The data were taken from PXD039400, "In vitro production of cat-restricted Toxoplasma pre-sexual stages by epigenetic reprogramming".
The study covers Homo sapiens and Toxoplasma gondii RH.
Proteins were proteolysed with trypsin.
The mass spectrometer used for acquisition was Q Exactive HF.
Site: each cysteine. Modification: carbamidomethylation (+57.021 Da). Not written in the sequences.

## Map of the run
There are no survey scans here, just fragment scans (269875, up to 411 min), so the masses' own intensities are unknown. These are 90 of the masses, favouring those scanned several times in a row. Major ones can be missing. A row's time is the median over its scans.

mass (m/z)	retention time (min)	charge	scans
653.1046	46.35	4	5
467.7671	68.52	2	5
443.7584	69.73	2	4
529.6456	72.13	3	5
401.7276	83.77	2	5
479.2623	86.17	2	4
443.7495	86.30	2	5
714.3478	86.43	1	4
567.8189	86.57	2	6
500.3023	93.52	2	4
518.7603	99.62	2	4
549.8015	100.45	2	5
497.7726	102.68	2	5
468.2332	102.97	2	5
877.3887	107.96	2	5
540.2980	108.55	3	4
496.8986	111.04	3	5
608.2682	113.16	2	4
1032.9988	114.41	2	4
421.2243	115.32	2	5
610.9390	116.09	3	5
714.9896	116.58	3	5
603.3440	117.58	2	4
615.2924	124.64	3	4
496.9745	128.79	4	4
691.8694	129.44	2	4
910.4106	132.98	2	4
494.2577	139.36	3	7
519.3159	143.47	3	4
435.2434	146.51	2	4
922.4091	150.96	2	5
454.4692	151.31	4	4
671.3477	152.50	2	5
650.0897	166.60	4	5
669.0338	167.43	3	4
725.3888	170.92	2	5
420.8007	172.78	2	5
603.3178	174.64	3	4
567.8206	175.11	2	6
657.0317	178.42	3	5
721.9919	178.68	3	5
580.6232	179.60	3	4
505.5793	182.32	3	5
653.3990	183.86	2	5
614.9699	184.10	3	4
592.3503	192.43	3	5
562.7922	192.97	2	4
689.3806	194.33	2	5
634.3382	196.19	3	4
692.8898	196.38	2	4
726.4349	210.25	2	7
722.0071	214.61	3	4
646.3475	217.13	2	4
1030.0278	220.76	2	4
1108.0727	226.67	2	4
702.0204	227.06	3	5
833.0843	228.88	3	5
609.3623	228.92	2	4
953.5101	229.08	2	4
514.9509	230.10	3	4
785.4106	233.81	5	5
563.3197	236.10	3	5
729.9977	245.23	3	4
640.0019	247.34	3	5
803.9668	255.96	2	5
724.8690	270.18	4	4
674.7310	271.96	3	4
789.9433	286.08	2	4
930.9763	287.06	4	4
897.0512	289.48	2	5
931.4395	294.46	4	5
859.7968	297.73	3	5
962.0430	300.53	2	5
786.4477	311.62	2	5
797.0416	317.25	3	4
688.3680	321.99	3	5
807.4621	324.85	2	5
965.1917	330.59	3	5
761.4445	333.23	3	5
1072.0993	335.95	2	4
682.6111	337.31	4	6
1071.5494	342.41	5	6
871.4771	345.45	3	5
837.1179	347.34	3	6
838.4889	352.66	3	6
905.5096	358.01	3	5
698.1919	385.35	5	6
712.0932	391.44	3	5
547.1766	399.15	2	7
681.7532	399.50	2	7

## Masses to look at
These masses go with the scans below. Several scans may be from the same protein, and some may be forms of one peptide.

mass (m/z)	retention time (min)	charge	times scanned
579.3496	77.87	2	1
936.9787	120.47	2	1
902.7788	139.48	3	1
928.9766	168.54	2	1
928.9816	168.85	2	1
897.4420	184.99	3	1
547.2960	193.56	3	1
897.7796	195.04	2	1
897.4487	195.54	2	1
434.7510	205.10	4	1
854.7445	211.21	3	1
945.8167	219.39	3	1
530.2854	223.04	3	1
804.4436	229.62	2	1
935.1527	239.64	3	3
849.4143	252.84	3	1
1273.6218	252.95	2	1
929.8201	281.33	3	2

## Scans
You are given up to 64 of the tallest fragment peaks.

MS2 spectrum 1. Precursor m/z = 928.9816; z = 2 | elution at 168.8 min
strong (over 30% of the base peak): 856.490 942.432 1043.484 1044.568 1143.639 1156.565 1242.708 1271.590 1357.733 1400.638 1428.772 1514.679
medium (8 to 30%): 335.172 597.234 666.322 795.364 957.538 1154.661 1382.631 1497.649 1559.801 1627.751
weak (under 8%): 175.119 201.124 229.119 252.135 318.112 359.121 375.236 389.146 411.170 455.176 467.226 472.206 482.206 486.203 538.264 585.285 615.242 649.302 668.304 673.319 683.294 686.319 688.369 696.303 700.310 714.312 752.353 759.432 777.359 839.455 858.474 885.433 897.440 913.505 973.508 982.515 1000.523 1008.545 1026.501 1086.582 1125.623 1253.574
Ions assigned:
m/z 175.119: y1 +R
m/z 375.236: y3 +SI
m/z 759.432: y7
m/z 856.490: y8 +P
m/z 957.538: y9 +T
m/z 1044.568: y10 +S
m/z 1143.639: y11 +V
m/z 1242.708: y12 +V
m/z 1357.733: y13 +D
m/z 1428.772: y14 +A
m/z 1559.801: y15 +M
m/z 615.242: b6
m/z 714.312: b7 +V
m/z 839.455: y8-NH3
m/z 1125.623: y11-H2O
m/z 411.170: b4-H2O
m/z 482.206: b5-H2O
m/z 597.234: b6-H2O
m/z 696.303: b7-H2O
m/z 795.364: b8-H2O
m/z 686.319: a7
m/z 201.124: internal SI
m/z 318.112: internal MAD
m/z 486.203: internal PAMAD
Assignment: EPAMADVVSTPGLVDSIR
Confidence in the match: 99%
Source protein: Eukaryotic translation initiation factor 3 subunit K (BN1205_072805, A0A125YTI3, Toxoplasma gondii)
Likely interfering peptide: DILNEDLTFEQAYER, 2+, precursor 928.44. Ions: b2 229.119, y3 467.226, y4 538.264, b5 585.285, y5 666.322, y7 942.432, y8 1043.484, y9 1156.565, y10 1271.590, y11 1400.638, y12 1514.679, y13 1627.751

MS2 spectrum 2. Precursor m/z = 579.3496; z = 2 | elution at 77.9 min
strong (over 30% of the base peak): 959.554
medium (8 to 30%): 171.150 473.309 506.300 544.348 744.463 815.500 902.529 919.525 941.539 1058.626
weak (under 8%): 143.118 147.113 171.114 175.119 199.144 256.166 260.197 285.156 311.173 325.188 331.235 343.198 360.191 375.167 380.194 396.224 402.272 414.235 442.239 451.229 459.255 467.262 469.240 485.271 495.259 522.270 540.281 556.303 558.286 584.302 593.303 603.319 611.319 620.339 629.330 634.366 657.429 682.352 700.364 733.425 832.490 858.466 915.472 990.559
Ions assigned:
m/z 147.113: y1 +K
m/z 260.197: y2 +L
m/z 331.235: y3 +A
m/z 402.272: y4 +A
m/z 473.309: y5 +A
m/z 544.348: y6 +A
m/z 657.429: y7 +L
m/z 744.463: y8 +S
m/z 815.500: y9 +A
m/z 902.529: y10 +S
m/z 959.554: y11 +G
m/z 1058.626: y12 +V
m/z 199.144: b2 +VV
m/z 256.166: b3 +G
m/z 343.198: b4 +S
m/z 414.235: b5 +A
m/z 941.539: y11-H2O
m/z 325.188: b4-H2O
m/z 396.224: b5-H2O
m/z 171.150: a2
m/z 285.156: internal AAAA
Assignment: VVGSASLAAAALK
Confidence in the match: 99%
Source protein: Eukaryotic translation initiation factor 3 subunit K (BN1205_072805, A0A125YTI3, Toxoplasma gondii)

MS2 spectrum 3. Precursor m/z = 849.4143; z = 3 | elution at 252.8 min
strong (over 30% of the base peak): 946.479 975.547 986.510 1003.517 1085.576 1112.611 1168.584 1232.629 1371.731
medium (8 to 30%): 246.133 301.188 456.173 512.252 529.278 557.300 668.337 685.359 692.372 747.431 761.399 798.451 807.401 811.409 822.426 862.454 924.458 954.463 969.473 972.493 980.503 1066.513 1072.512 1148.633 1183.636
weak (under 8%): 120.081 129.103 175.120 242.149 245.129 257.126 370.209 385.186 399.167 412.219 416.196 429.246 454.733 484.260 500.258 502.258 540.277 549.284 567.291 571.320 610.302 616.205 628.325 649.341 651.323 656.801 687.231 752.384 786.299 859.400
Ions assigned:
m/z 301.188: y3 +PGK
m/z 429.246: y4 +Q
m/z 557.300: y5 +Q
m/z 685.359: y6 +Q
m/z 798.451: y7 +L
m/z 986.510: y9 +GM
m/z 1085.576: y10 +V
m/z 1232.629: y11 +F
m/z 416.196: b4
m/z 529.278: b5 +L
m/z 129.103: y1-H2O
m/z 412.219: y4-NH3
m/z 540.277: y5-NH3
m/z 668.337: y6-NH3
m/z 969.473: y9-NH3
m/z 399.167: b4-NH3
m/z 512.252: b5-NH3
m/z 370.209: internal LQQ
m/z 456.173: internal PNED
m/z 616.205: internal PNEDC
m/z 120.081: Imm-F
Assignment: GIMNLPNEDCAVFVGMLQQQPGK
Confidence in the match: 90%
Source protein: Eukaryotic translation initiation factor 3 subunit K (BN1205_072805, A0A125YTI3, Toxoplasma gondii)

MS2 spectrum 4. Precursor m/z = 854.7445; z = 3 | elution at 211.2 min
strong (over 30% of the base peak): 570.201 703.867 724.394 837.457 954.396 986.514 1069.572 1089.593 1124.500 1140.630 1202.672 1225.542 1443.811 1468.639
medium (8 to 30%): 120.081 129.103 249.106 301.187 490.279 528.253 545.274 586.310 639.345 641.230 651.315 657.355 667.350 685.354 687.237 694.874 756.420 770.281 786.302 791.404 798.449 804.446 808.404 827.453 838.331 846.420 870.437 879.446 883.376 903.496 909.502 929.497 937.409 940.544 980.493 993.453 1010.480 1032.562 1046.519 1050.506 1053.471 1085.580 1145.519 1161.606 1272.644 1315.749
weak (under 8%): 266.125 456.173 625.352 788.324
Compared with scan 3, the neutral mass is about 15.99 Da heavier. The peaks in common include that scan's y3, y6, y7, y9 and y10. Moved by the same mass: scan 3's b5 to 545.274.
Ions assigned:
m/z 301.187: y3 +PGK
m/z 685.354: y6 +QQQ
m/z 798.449: y7 +L
m/z 929.497: y8 +M
m/z 986.514: y9 +G
m/z 1085.580: y10 +V
m/z 545.274: b5
m/z 129.103: y1-H2O
m/z 528.253: b5-NH3
m/z 120.081: Imm-F
Assignment: GIM[Oxidation]NLPNEDCAVFVGMLQQQPGK
Confidence in the match: 90%
Source protein: Eukaryotic translation initiation factor 3 subunit K (BN1205_072805, A0A125YTI3, Toxoplasma gondii)

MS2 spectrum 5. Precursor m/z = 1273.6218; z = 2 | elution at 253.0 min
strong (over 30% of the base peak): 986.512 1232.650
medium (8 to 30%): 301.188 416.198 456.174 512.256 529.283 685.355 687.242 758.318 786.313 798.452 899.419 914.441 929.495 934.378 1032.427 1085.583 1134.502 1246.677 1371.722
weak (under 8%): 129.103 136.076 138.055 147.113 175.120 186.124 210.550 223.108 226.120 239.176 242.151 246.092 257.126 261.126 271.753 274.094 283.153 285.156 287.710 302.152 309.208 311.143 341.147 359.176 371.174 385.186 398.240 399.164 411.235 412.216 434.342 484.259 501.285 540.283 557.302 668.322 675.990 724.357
Same neutral mass as scan 3, at another charge and at about the same time. The peaks in common include that scan's b4, b5, y3, y5, y7, y9, y10 and y11.
Ions assigned:
m/z 147.113: y1 +K
m/z 301.188: y3 +PG
m/z 557.302: y5 +QQ
m/z 798.452: y7 +LQ
m/z 929.495: y8 +M
m/z 986.512: y9 +G
m/z 1085.583: y10 +V
m/z 1232.650: y11 +F
m/z 302.152: b3 +GIM
m/z 416.198: b4 +N
m/z 529.283: b5 +L
m/z 129.103: y1-H2O
m/z 186.124: y2-H2O
m/z 411.235: y4-H2O
m/z 412.216: y4-NH3
m/z 540.283: y5-NH3
m/z 512.256: b5-NH3
m/z 501.285: a5
m/z 226.120: internal QP
m/z 242.151: internal LQ
m/z 246.092: internal MN
m/z 257.126: internal QQ
m/z 341.147: internal PNE
m/z 359.176: internal IMN
m/z 385.186: internal QQQ
m/z 456.174: internal PNED
m/z 687.242: internal PNEDCA
Assignment: GIMNLPNEDCAVFVGMLQQQPGK
Confidence in the match: 99%
Source protein: Eukaryotic translation initiation factor 3 subunit K (BN1205_072805, A0A125YTI3, Toxoplasma gondii)

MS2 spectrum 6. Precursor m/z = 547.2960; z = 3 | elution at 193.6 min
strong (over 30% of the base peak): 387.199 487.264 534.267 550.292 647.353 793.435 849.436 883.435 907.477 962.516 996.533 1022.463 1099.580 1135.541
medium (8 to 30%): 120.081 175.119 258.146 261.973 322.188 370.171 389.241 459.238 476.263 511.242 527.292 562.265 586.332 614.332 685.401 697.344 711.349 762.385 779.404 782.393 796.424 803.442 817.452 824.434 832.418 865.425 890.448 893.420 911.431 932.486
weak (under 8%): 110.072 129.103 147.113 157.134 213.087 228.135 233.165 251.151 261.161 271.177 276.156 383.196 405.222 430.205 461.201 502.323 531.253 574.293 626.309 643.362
Ions assigned:
m/z 147.113: y1 +K
m/z 276.156: y2 +E
m/z 389.241: y3 +L
m/z 502.323: y4 +L
m/z 849.436: y6 +W[Dioxidation]E
m/z 962.516: y7 +L
m/z 1099.580: y8 +H
m/z 550.292: y8++
m/z 228.135: b2 +VQ
m/z 129.103: y1-H2O
m/z 258.146: y2-H2O
m/z 614.332: y5-NH3
m/z 832.418: y6-NH3
m/z 762.385: y12-NH3++
m/z 322.188: internal AIH
m/z 461.201: internal LW[Dioxidation]E
m/z 110.072: Imm-H
Assignment: VQEAIHLW[Dioxidation]ELLEK
Confidence in the match: 90%
Source protein: Eukaryotic translation initiation factor 3 subunit K (BN1205_072805, A0A125YTI3, Toxoplasma gondii)

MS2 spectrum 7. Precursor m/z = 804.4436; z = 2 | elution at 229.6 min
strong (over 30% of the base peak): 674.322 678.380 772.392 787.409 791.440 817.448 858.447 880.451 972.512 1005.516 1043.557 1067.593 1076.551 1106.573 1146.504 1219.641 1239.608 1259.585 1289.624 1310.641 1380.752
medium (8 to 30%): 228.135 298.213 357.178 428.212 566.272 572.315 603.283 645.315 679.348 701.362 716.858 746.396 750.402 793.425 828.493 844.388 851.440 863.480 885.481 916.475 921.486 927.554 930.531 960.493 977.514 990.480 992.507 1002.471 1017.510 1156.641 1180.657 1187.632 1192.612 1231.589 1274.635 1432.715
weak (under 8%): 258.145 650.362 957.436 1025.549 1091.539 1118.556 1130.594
Against scan 6, the neutral mass is about 31.99 Da lighter. The peaks in common include that scan's b2. Moved by the same mass: that scan's y6 to 817.448, y7 to 930.531, y8 to 1067.593.
Ions assigned:
m/z 817.448: y6
m/z 930.531: y7 +L
m/z 1067.593: y8 +H
m/z 1180.657: y9 +I
m/z 1380.752: y11 +EA
m/z 228.135: b2 +VQ
m/z 357.178: b3 +E
m/z 428.212: b4 +A
m/z 791.440: b7 +IHL
m/z 977.514: b8 +W
m/z 1106.573: b9 +E
m/z 1219.641: b10 +L
m/z 258.145: y2-H2O
m/z 746.396: y12-NH3++
m/z 960.493: b8-NH3
m/z 566.272: internal HLWE
Assignment: VQEAIHLWELLEK
Confidence in the match: 99%
Source protein: Eukaryotic translation initiation factor 3 subunit K (BN1205_072805, A0A125YTI3, Toxoplasma gondii)

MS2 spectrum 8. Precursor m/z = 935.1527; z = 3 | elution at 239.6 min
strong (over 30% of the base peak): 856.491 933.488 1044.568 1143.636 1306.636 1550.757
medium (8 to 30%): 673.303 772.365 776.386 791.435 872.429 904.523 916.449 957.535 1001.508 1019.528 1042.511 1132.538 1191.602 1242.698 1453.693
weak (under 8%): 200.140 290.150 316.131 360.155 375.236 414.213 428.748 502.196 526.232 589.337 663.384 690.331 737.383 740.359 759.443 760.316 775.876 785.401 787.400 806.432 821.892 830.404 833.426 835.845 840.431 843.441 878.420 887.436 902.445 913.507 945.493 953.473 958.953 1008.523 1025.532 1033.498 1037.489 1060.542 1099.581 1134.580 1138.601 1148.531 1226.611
Against scan 1, this peptide measures about 946.49 Da heavier. Recurring here: that scan's y3, y7, y8, y9, y10, y11 and y12.
Ions assigned:
m/z 375.236: y3 +SIR
m/z 589.337: y5 +VD
m/z 759.443: y7 +GL
m/z 856.491: y8 +P
m/z 428.748: y8++
m/z 957.535: y9 +T
m/z 1044.568: y10 +S
m/z 1143.636: y11 +V
m/z 1242.698: y12 +V
m/z 414.213: b3 +QVW
m/z 690.331: b5 +EF
m/z 1060.542: b8 +LKE
m/z 526.232: b4-NH3
m/z 673.303: b5-NH3
m/z 785.401: b6-H2O
m/z 913.507: b7-H2O
m/z 772.365: b13-H2O++
m/z 821.892: b14-H2O++
m/z 1042.511: b19-H2O++
m/z 1306.636: b24-NH3++
m/z 200.140: a2
m/z 316.131: internal WE
m/z 502.196: internal PAM[Oxidation]AD
Assignment: QVWEFLKEPAM[Oxidation]ADVVSTPGLVDSIR
Confidence in the match: 90%
Source protein: Eukaryotic translation initiation factor 3 subunit K (BN1205_072805, A0A125YTI3, Toxoplasma gondii)

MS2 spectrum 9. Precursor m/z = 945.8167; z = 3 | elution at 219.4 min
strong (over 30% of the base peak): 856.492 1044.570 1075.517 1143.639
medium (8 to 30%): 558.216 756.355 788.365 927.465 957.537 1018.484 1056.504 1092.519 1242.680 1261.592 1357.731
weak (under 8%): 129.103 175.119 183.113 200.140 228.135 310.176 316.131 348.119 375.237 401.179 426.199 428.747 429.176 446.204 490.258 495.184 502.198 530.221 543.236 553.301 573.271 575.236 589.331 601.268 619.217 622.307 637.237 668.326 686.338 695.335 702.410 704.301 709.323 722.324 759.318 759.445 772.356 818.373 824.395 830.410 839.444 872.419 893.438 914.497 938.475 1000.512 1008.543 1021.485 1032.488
Compared with scan 8, this peptide measures about 31.99 Da heavier. The peaks in common include that scan's y3, y5, y7, y8, y8++, y9, y10 and y11. Moved by the same mass: that scan's b3 to 446.204, b5 to 722.324, b8 to 1092.519.
Ions assigned:
m/z 175.119: y1 +R
m/z 375.237: y3 +SI
m/z 490.258: y4 +D
m/z 589.331: y5 +V
m/z 702.410: y6 +L
m/z 759.445: y7 +G
m/z 856.492: y8 +P
m/z 428.747: y8++
m/z 957.537: y9 +T
m/z 1044.570: y10 +S
m/z 1143.639: y11 +V
m/z 1357.731: y13 +DV
m/z 228.135: b2 +QV
m/z 446.204: b3 +W[Dioxidation]
m/z 575.236: b4 +E
m/z 722.324: b5 +F
m/z 1092.519: b8 +LKE
m/z 429.176: b3-NH3
m/z 558.216: b4-NH3
m/z 704.301: b5-H2O
m/z 818.373: b6-NH3
m/z 1075.517: b8-NH3
m/z 622.307: b10-NH3++
m/z 695.335: b11-H2O++
m/z 788.365: b13-H2O++
m/z 200.140: a2
m/z 316.131: internal PAM[Oxidation]
m/z 348.119: internal W[Dioxidation]E
m/z 502.198: internal PAM[Oxidation]AD
m/z 601.268: internal PAM[Oxidation]ADV
Assignment: QVW[Dioxidation]EFLKEPAM[Oxidation]ADVVSTPGLVDSIR
Confidence in the match: 90%
Source protein: Eukaryotic translation initiation factor 3 subunit K (BN1205_072805, A0A125YTI3, Toxoplasma gondii)

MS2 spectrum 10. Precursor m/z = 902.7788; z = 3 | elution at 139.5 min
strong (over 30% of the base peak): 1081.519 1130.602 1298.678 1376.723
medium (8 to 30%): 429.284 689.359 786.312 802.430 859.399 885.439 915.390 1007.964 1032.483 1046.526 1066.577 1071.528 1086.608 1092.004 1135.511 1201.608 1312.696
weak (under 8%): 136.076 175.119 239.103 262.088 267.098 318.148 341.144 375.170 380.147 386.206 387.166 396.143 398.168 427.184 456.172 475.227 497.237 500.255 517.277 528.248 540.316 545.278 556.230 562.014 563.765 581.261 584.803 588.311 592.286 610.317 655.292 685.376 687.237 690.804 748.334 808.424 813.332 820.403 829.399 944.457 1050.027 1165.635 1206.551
Ions assigned:
m/z 429.284: y4
m/z 1130.602: y10
m/z 1376.723: y12 +FV
m/z 1081.519: y19++
m/z 318.148: b3 +GIM[Oxidation]
m/z 545.278: b5 +NL
m/z 540.316: y5-NH3
m/z 528.248: b5-NH3
m/z 341.144: internal PNE
m/z 375.170: internal IM[Oxidation]N
m/z 456.172: internal PNED
m/z 687.237: internal PNEDCA
Assignment: GIM[Oxidation]NLPNEDCAVFVGM[Oxidation]LQQQPGKK
Confidence in the match: 60%
Source protein: Eukaryotic translation initiation factor 3 subunit K (BN1205_072805, A0A125YTI3, Toxoplasma gondii), if the peptide is right

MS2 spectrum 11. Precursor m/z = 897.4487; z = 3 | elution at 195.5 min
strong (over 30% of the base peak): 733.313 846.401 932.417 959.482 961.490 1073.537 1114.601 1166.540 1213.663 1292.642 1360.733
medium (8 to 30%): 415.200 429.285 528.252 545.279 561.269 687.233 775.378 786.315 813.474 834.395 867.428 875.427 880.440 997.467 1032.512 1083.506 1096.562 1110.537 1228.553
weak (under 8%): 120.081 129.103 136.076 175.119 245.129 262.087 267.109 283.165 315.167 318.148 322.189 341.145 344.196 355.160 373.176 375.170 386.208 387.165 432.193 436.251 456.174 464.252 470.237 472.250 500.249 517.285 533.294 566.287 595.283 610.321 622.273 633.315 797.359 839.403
Ions assigned:
m/z 429.285: y4
m/z 813.474: y7 +QQQ
m/z 1114.601: y10 +GML
m/z 1213.663: y11 +V
m/z 1360.733: y12 +F
m/z 1073.537: y19++
m/z 318.148: b3 +GIM[Oxidation]
m/z 432.193: b4 +N
m/z 545.279: b5 +L
m/z 129.103: y1-H2O
m/z 959.482: y17-NH3++
m/z 528.252: b5-NH3
m/z 517.285: a5
m/z 341.145: internal PNE
m/z 375.170: internal IM[Oxidation]N
m/z 456.174: internal PNED
m/z 120.081: Imm-F
Assignment: GIM[Oxidation]NLPNEDCAVFVGMLQQQPGKK
Confidence in the match: 90%
Source protein: Eukaryotic translation initiation factor 3 subunit K (BN1205_072805, A0A125YTI3, Toxoplasma gondii)

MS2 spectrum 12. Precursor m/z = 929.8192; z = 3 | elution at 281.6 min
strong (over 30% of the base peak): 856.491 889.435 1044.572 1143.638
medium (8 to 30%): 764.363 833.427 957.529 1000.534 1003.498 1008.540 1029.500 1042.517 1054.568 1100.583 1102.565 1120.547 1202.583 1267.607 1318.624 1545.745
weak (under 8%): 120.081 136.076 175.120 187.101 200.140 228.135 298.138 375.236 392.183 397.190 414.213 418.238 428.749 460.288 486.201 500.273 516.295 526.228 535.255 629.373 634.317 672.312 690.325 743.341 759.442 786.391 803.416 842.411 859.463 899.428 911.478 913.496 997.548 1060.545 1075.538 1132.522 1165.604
Compared with scan 8, the neutral mass is about 16.00 Da lighter. The peaks in common include scan 8's b8, y3, y7, y8, y8++, y9, y10 and y11.
Ions assigned:
m/z 175.120: y1 +R
m/z 375.236: y3 +SI
m/z 759.442: y7
m/z 856.491: y8 +P
m/z 428.749: y8++
m/z 957.529: y9 +T
m/z 1044.572: y10 +S
m/z 1143.638: y11 +V
m/z 228.135: b2 +QV
m/z 414.213: b3 +W
m/z 690.325: b5 +EF
m/z 803.416: b6 +L
m/z 1060.545: b8 +KE
m/z 1545.745: b13
m/z 397.190: b3-NH3
m/z 526.228: b4-NH3
m/z 672.312: b5-H2O
m/z 786.391: b6-NH3
m/z 913.496: b7-H2O
m/z 764.363: b13-H2O++
m/z 200.140: a2
m/z 298.138: internal EPA
m/z 486.201: internal PAMAD
m/z 120.081: Imm-F
Assignment: QVWEFLKEPAMADVVSTPGLVDSIR
Confidence in the match: 99%
Source protein: Eukaryotic translation initiation factor 3 subunit K (BN1205_072805, A0A125YTI3, Toxoplasma gondii)

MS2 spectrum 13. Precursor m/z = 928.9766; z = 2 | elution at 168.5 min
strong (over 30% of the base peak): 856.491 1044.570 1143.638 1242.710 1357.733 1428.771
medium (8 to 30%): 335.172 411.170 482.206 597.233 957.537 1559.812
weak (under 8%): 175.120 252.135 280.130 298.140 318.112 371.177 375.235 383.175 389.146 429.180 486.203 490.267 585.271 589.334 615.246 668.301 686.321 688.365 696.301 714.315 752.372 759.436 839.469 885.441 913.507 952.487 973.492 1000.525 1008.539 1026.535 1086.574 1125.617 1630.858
The same precursor as scan 1 and at about the same time. Shared peaks include that scan's y8, y9, y10, y11, y12, y13, y14 and y15.
Ions assigned:
m/z 175.120: y1 +R
m/z 375.235: y3 +SI
m/z 490.267: y4 +D
m/z 589.334: y5 +V
m/z 759.436: y7 +GL
m/z 856.491: y8 +P
m/z 957.537: y9 +T
m/z 1044.570: y10 +S
m/z 1143.638: y11 +V
m/z 1242.710: y12 +V
m/z 1357.733: y13 +D
m/z 1428.771: y14 +A
m/z 1559.812: y15 +M
m/z 1630.858: y16 +A
m/z 298.140: b3 +EPA
m/z 429.180: b4 +M
m/z 615.246: b6 +AD
m/z 714.315: b7 +V
m/z 839.469: y8-NH3
m/z 280.130: b3-H2O
m/z 411.170: b4-H2O
m/z 482.206: b5-H2O
m/z 597.233: b6-H2O
m/z 696.301: b7-H2O
m/z 686.321: a7
m/z 318.112: internal MAD
m/z 371.177: internal PAMA
m/z 486.203: internal PAMAD
m/z 585.271: internal PAMADV
Assignment: EPAMADVVSTPGLVDSIR
Confidence in the match: 99%
Source protein: Eukaryotic translation initiation factor 3 subunit K (BN1205_072805, A0A125YTI3, Toxoplasma gondii)

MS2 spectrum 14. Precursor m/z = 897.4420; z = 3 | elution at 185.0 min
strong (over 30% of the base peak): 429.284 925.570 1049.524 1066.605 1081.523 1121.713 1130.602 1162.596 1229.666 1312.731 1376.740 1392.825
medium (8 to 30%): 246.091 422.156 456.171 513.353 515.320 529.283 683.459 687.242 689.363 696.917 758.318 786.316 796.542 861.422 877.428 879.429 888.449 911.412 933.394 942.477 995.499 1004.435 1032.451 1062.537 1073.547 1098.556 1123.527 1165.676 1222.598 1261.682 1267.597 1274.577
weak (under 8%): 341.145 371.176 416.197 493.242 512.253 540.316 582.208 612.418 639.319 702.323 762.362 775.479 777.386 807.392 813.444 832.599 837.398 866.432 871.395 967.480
Against scan 5, the neutral mass is about 144.08 Da heavier. The peaks in common include scan 5's b4 and b5. Shifted by that mass: scan 5's y9 to 1130.602 (y10 here), y10 to 1229.666 (y11 here), y11 to 1376.740 (y12 here).
Ions assigned:
m/z 429.284: y4
m/z 1130.602: y10
m/z 1229.666: y11 +V
m/z 1376.740: y12 +F
m/z 1081.523: y19++
m/z 416.197: b4
m/z 529.283: b5 +L
m/z 540.316: y5-NH3
m/z 1066.605: y10-CH4SO
m/z 1165.676: y11-CH4SO
m/z 1049.524: y19-CH4SO++
m/z 512.253: b5-NH3
m/z 341.145: internal PNE
m/z 456.171: internal PNED
m/z 687.242: internal PNEDCA
Assignment: GIMNLPNEDCAVFVGM[Oxidation]LQQQPGKK
Confidence in the match: 90%
Source protein: Eukaryotic translation initiation factor 3 subunit K (BN1205_072805, A0A125YTI3, Toxoplasma gondii)

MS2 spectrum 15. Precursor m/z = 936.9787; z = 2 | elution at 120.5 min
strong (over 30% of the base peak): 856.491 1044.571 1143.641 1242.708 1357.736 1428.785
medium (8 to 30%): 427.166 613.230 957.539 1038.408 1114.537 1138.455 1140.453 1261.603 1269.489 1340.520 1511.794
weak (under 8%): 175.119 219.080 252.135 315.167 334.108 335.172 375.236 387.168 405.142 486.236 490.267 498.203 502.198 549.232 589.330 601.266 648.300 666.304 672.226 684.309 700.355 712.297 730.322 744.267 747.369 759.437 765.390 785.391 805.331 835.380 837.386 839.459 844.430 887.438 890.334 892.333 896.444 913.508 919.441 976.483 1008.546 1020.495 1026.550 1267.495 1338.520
Compared with scan 1, this peptide measures about 15.99 Da heavier. The peaks in common include scan 1's y7, y8, y9, y10, y11, y12, y13 and y14.
Ions assigned:
m/z 175.119: y1 +R
m/z 375.236: y3 +SI
m/z 490.267: y4 +D
m/z 589.330: y5 +V
m/z 759.437: y7 +GL
m/z 856.491: y8 +P
m/z 957.539: y9 +T
m/z 1044.571: y10 +S
m/z 1143.641: y11 +V
m/z 1242.708: y12 +V
m/z 1357.736: y13 +D
m/z 1428.785: y14 +A
m/z 839.459: y8-NH3
m/z 427.166: b4-H2O
m/z 498.203: b5-H2O
m/z 613.230: b6-H2O
m/z 712.297: b7-H2O
m/z 219.080: internal AM[Oxidation]
m/z 334.108: internal M[Oxidation]AD
m/z 387.168: internal PAM[Oxidation]A
m/z 405.142: internal AM[Oxidation]AD
m/z 502.198: internal PAM[Oxidation]AD
m/z 601.266: internal PAM[Oxidation]ADV
Assignment: EPAM[Oxidation]ADVVSTPGLVDSIR
Confidence in the match: 99%
Source protein: Eukaryotic translation initiation factor 3 subunit K (BN1205_072805, A0A125YTI3, Toxoplasma gondii)

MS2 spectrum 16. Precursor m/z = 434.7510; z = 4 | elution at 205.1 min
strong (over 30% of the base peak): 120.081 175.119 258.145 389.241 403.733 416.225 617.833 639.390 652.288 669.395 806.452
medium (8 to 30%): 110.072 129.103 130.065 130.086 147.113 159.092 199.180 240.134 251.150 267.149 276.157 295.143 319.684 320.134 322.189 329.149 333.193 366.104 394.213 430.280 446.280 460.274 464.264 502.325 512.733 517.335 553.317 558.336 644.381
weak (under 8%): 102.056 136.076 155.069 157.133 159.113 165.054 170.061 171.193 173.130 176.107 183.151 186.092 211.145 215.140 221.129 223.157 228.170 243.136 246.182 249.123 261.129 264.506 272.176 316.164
Against scan 6, this peptide measures about 96.11 Da heavier. Shared peaks include that scan's y1, y2, y3 and y4.
Ions assigned:
m/z 147.113: y1 +K
m/z 276.157: y2 +E
m/z 389.241: y3 +L
m/z 502.325: y4 +L
m/z 228.170: b2 +KV
m/z 243.136: b4++ +QE
m/z 669.395: b6 +AI
m/z 806.452: b7 +H
m/z 403.733: b7++
m/z 460.274: b8++ +L
m/z 553.317: b9++ +W
m/z 617.833: b10++ +E
m/z 129.103: y1-H2O
m/z 130.086: y1-NH3
m/z 258.145: y2-H2O
m/z 211.145: b2-NH3
m/z 223.157: internal IH-CO
m/z 251.150: internal IH
m/z 322.189: internal AIH
m/z 329.149: internal QEA
m/z 102.056: Imm-E
m/z 110.072: Imm-H
m/z 159.092: Imm-W
Assignment: KVQEAIHLWELLEK
Confidence in the match: 99%
Source protein: Eukaryotic translation initiation factor 3 subunit K (BN1205_072805, A0A125YTI3, Toxoplasma gondii)

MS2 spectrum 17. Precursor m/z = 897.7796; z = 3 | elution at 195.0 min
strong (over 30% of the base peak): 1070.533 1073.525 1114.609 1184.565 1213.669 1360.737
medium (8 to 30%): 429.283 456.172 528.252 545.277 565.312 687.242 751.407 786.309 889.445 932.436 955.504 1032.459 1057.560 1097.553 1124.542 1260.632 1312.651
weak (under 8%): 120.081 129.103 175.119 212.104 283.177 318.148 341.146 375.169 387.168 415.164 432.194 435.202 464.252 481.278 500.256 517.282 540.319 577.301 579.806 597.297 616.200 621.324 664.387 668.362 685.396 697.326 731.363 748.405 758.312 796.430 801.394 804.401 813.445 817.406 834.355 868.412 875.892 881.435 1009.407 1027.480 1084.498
Ions assigned:
m/z 429.283: y4
m/z 685.396: y6 +QQ
m/z 813.445: y7 +Q
m/z 1114.609: y10 +GML
m/z 1213.669: y11 +V
m/z 1360.737: y12 +F
m/z 1073.525: y19++
m/z 318.148: b3 +GIM[Oxidation]
m/z 432.194: b4 +N
m/z 545.277: b5 +L
m/z 129.103: y1-H2O
m/z 540.319: y5-NH3
m/z 668.362: y6-NH3
m/z 796.430: y7-NH3
m/z 415.164: b4-NH3
m/z 481.278: b5-CH4SO
m/z 528.252: b5-NH3
m/z 517.282: a5
m/z 212.104: internal PN
m/z 283.177: internal PGK
m/z 341.146: internal PNE
m/z 375.169: internal IM[Oxidation]N
m/z 456.172: internal PNED
m/z 616.200: internal PNEDC
m/z 687.242: internal PNEDCA
m/z 120.081: Imm-F
Assignment: GIM[Oxidation]NLPNEDCAVFVGMLQQQPGKK at M+1
Confidence in the match: 90%
Source protein: Eukaryotic translation initiation factor 3 subunit K (BN1205_072805, A0A125YTI3, Toxoplasma gondii)

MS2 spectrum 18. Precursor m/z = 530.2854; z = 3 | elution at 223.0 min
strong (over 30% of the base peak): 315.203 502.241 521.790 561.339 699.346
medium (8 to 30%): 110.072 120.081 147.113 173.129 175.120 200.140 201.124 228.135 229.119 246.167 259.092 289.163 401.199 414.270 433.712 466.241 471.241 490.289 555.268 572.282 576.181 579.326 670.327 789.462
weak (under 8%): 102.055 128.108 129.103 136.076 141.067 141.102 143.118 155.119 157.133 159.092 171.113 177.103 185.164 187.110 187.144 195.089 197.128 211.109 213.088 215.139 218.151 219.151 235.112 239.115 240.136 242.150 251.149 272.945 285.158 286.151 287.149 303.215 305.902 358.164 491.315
Ions assigned:
m/z 147.113: y1 +K
m/z 218.151: y2 +A
m/z 315.203: y3 +P
m/z 414.270: y4 +V
m/z 561.339: y5 +F
m/z 789.462: y7 +EV
m/z 228.135: b2 +NL
m/z 285.158: b3 +G
m/z 471.241: b4 +W
m/z 572.282: b5 +T
m/z 129.103: y1-H2O
m/z 201.124: y2-NH3
m/z 211.109: b2-NH3
m/z 200.140: a2
m/z 358.164: internal VEE
m/z 102.055: Imm-E
m/z 120.081: Imm-F
m/z 159.092: Imm-W
Assignment: NLGWTVEEVFVPAK
Confidence in the match: 99%
Source protein: Eukaryotic translation initiation factor 3 subunit K (BN1205_072805, A0A125YTI3, Toxoplasma gondii)

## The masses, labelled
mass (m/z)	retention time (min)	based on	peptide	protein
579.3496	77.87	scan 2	VVGSASLAAAALK	Eukaryotic translation initiation factor 3 subunit K (A0A125YTI3)
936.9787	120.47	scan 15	EPAM[Oxidation]ADVVSTPGLVDSIR	Eukaryotic translation initiation factor 3 subunit K (A0A125YTI3)
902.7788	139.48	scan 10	GIM[Oxidation]NLPNEDCAVFVGM[Oxidation]LQQQPGKK (uncertain)	Eukaryotic translation initiation factor 3 subunit K (A0A125YTI3), if the peptide is right
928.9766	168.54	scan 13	EPAMADVVSTPGLVDSIR	Eukaryotic translation initiation factor 3 subunit K (A0A125YTI3)
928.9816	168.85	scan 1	EPAMADVVSTPGLVDSIR	Eukaryotic translation initiation factor 3 subunit K (A0A125YTI3)
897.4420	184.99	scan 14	GIMNLPNEDCAVFVGM[Oxidation]LQQQPGKK	Eukaryotic translation initiation factor 3 subunit K (A0A125YTI3)
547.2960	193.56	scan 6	VQEAIHLW[Dioxidation]ELLEK	Eukaryotic translation initiation factor 3 subunit K (A0A125YTI3)
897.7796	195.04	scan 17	GIM[Oxidation]NLPNEDCAVFVGMLQQQPGKK at M+1	Eukaryotic translation initiation factor 3 subunit K (A0A125YTI3)
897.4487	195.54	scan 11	GIM[Oxidation]NLPNEDCAVFVGMLQQQPGKK	Eukaryotic translation initiation factor 3 subunit K (A0A125YTI3)
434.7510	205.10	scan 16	KVQEAIHLWELLEK	Eukaryotic translation initiation factor 3 subunit K (A0A125YTI3)
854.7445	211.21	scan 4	GIM[Oxidation]NLPNEDCAVFVGMLQQQPGK	Eukaryotic translation initiation factor 3 subunit K (A0A125YTI3)
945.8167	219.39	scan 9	QVW[Dioxidation]EFLKEPAM[Oxidation]ADVVSTPGLVDSIR	Eukaryotic translation initiation factor 3 subunit K (A0A125YTI3)
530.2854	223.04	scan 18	NLGWTVEEVFVPAK	Eukaryotic translation initiation factor 3 subunit K (A0A125YTI3)
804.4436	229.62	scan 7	VQEAIHLWELLEK	Eukaryotic translation initiation factor 3 subunit K (A0A125YTI3)
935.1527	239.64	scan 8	QVWEFLKEPAM[Oxidation]ADVVSTPGLVDSIR	Eukaryotic translation initiation factor 3 subunit K (A0A125YTI3)
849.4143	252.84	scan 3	GIMNLPNEDCAVFVGMLQQQPGK	Eukaryotic translation initiation factor 3 subunit K (A0A125YTI3)
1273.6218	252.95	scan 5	GIMNLPNEDCAVFVGMLQQQPGK	Eukaryotic translation initiation factor 3 subunit K (A0A125YTI3)
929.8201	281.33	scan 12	QVWEFLKEPAMADVVSTPGLVDSIR	Eukaryotic translation initiation factor 3 subunit K (A0A125YTI3)

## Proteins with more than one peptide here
- Scans 1, 2, 3, 4, 5, 6, 7, 8, 9, 11, 12, 13, 14, 15, 16, 17 and 18: 8 peptides of Eukaryotic translation initiation factor 3 subunit K (BN1205_072805, A0A125YTI3, Toxoplasma gondii). These scans cover residues 79-102, 106-119, 124-148, 186-199 and 213-225 of its 269 residues. Scan 10 may belong here too.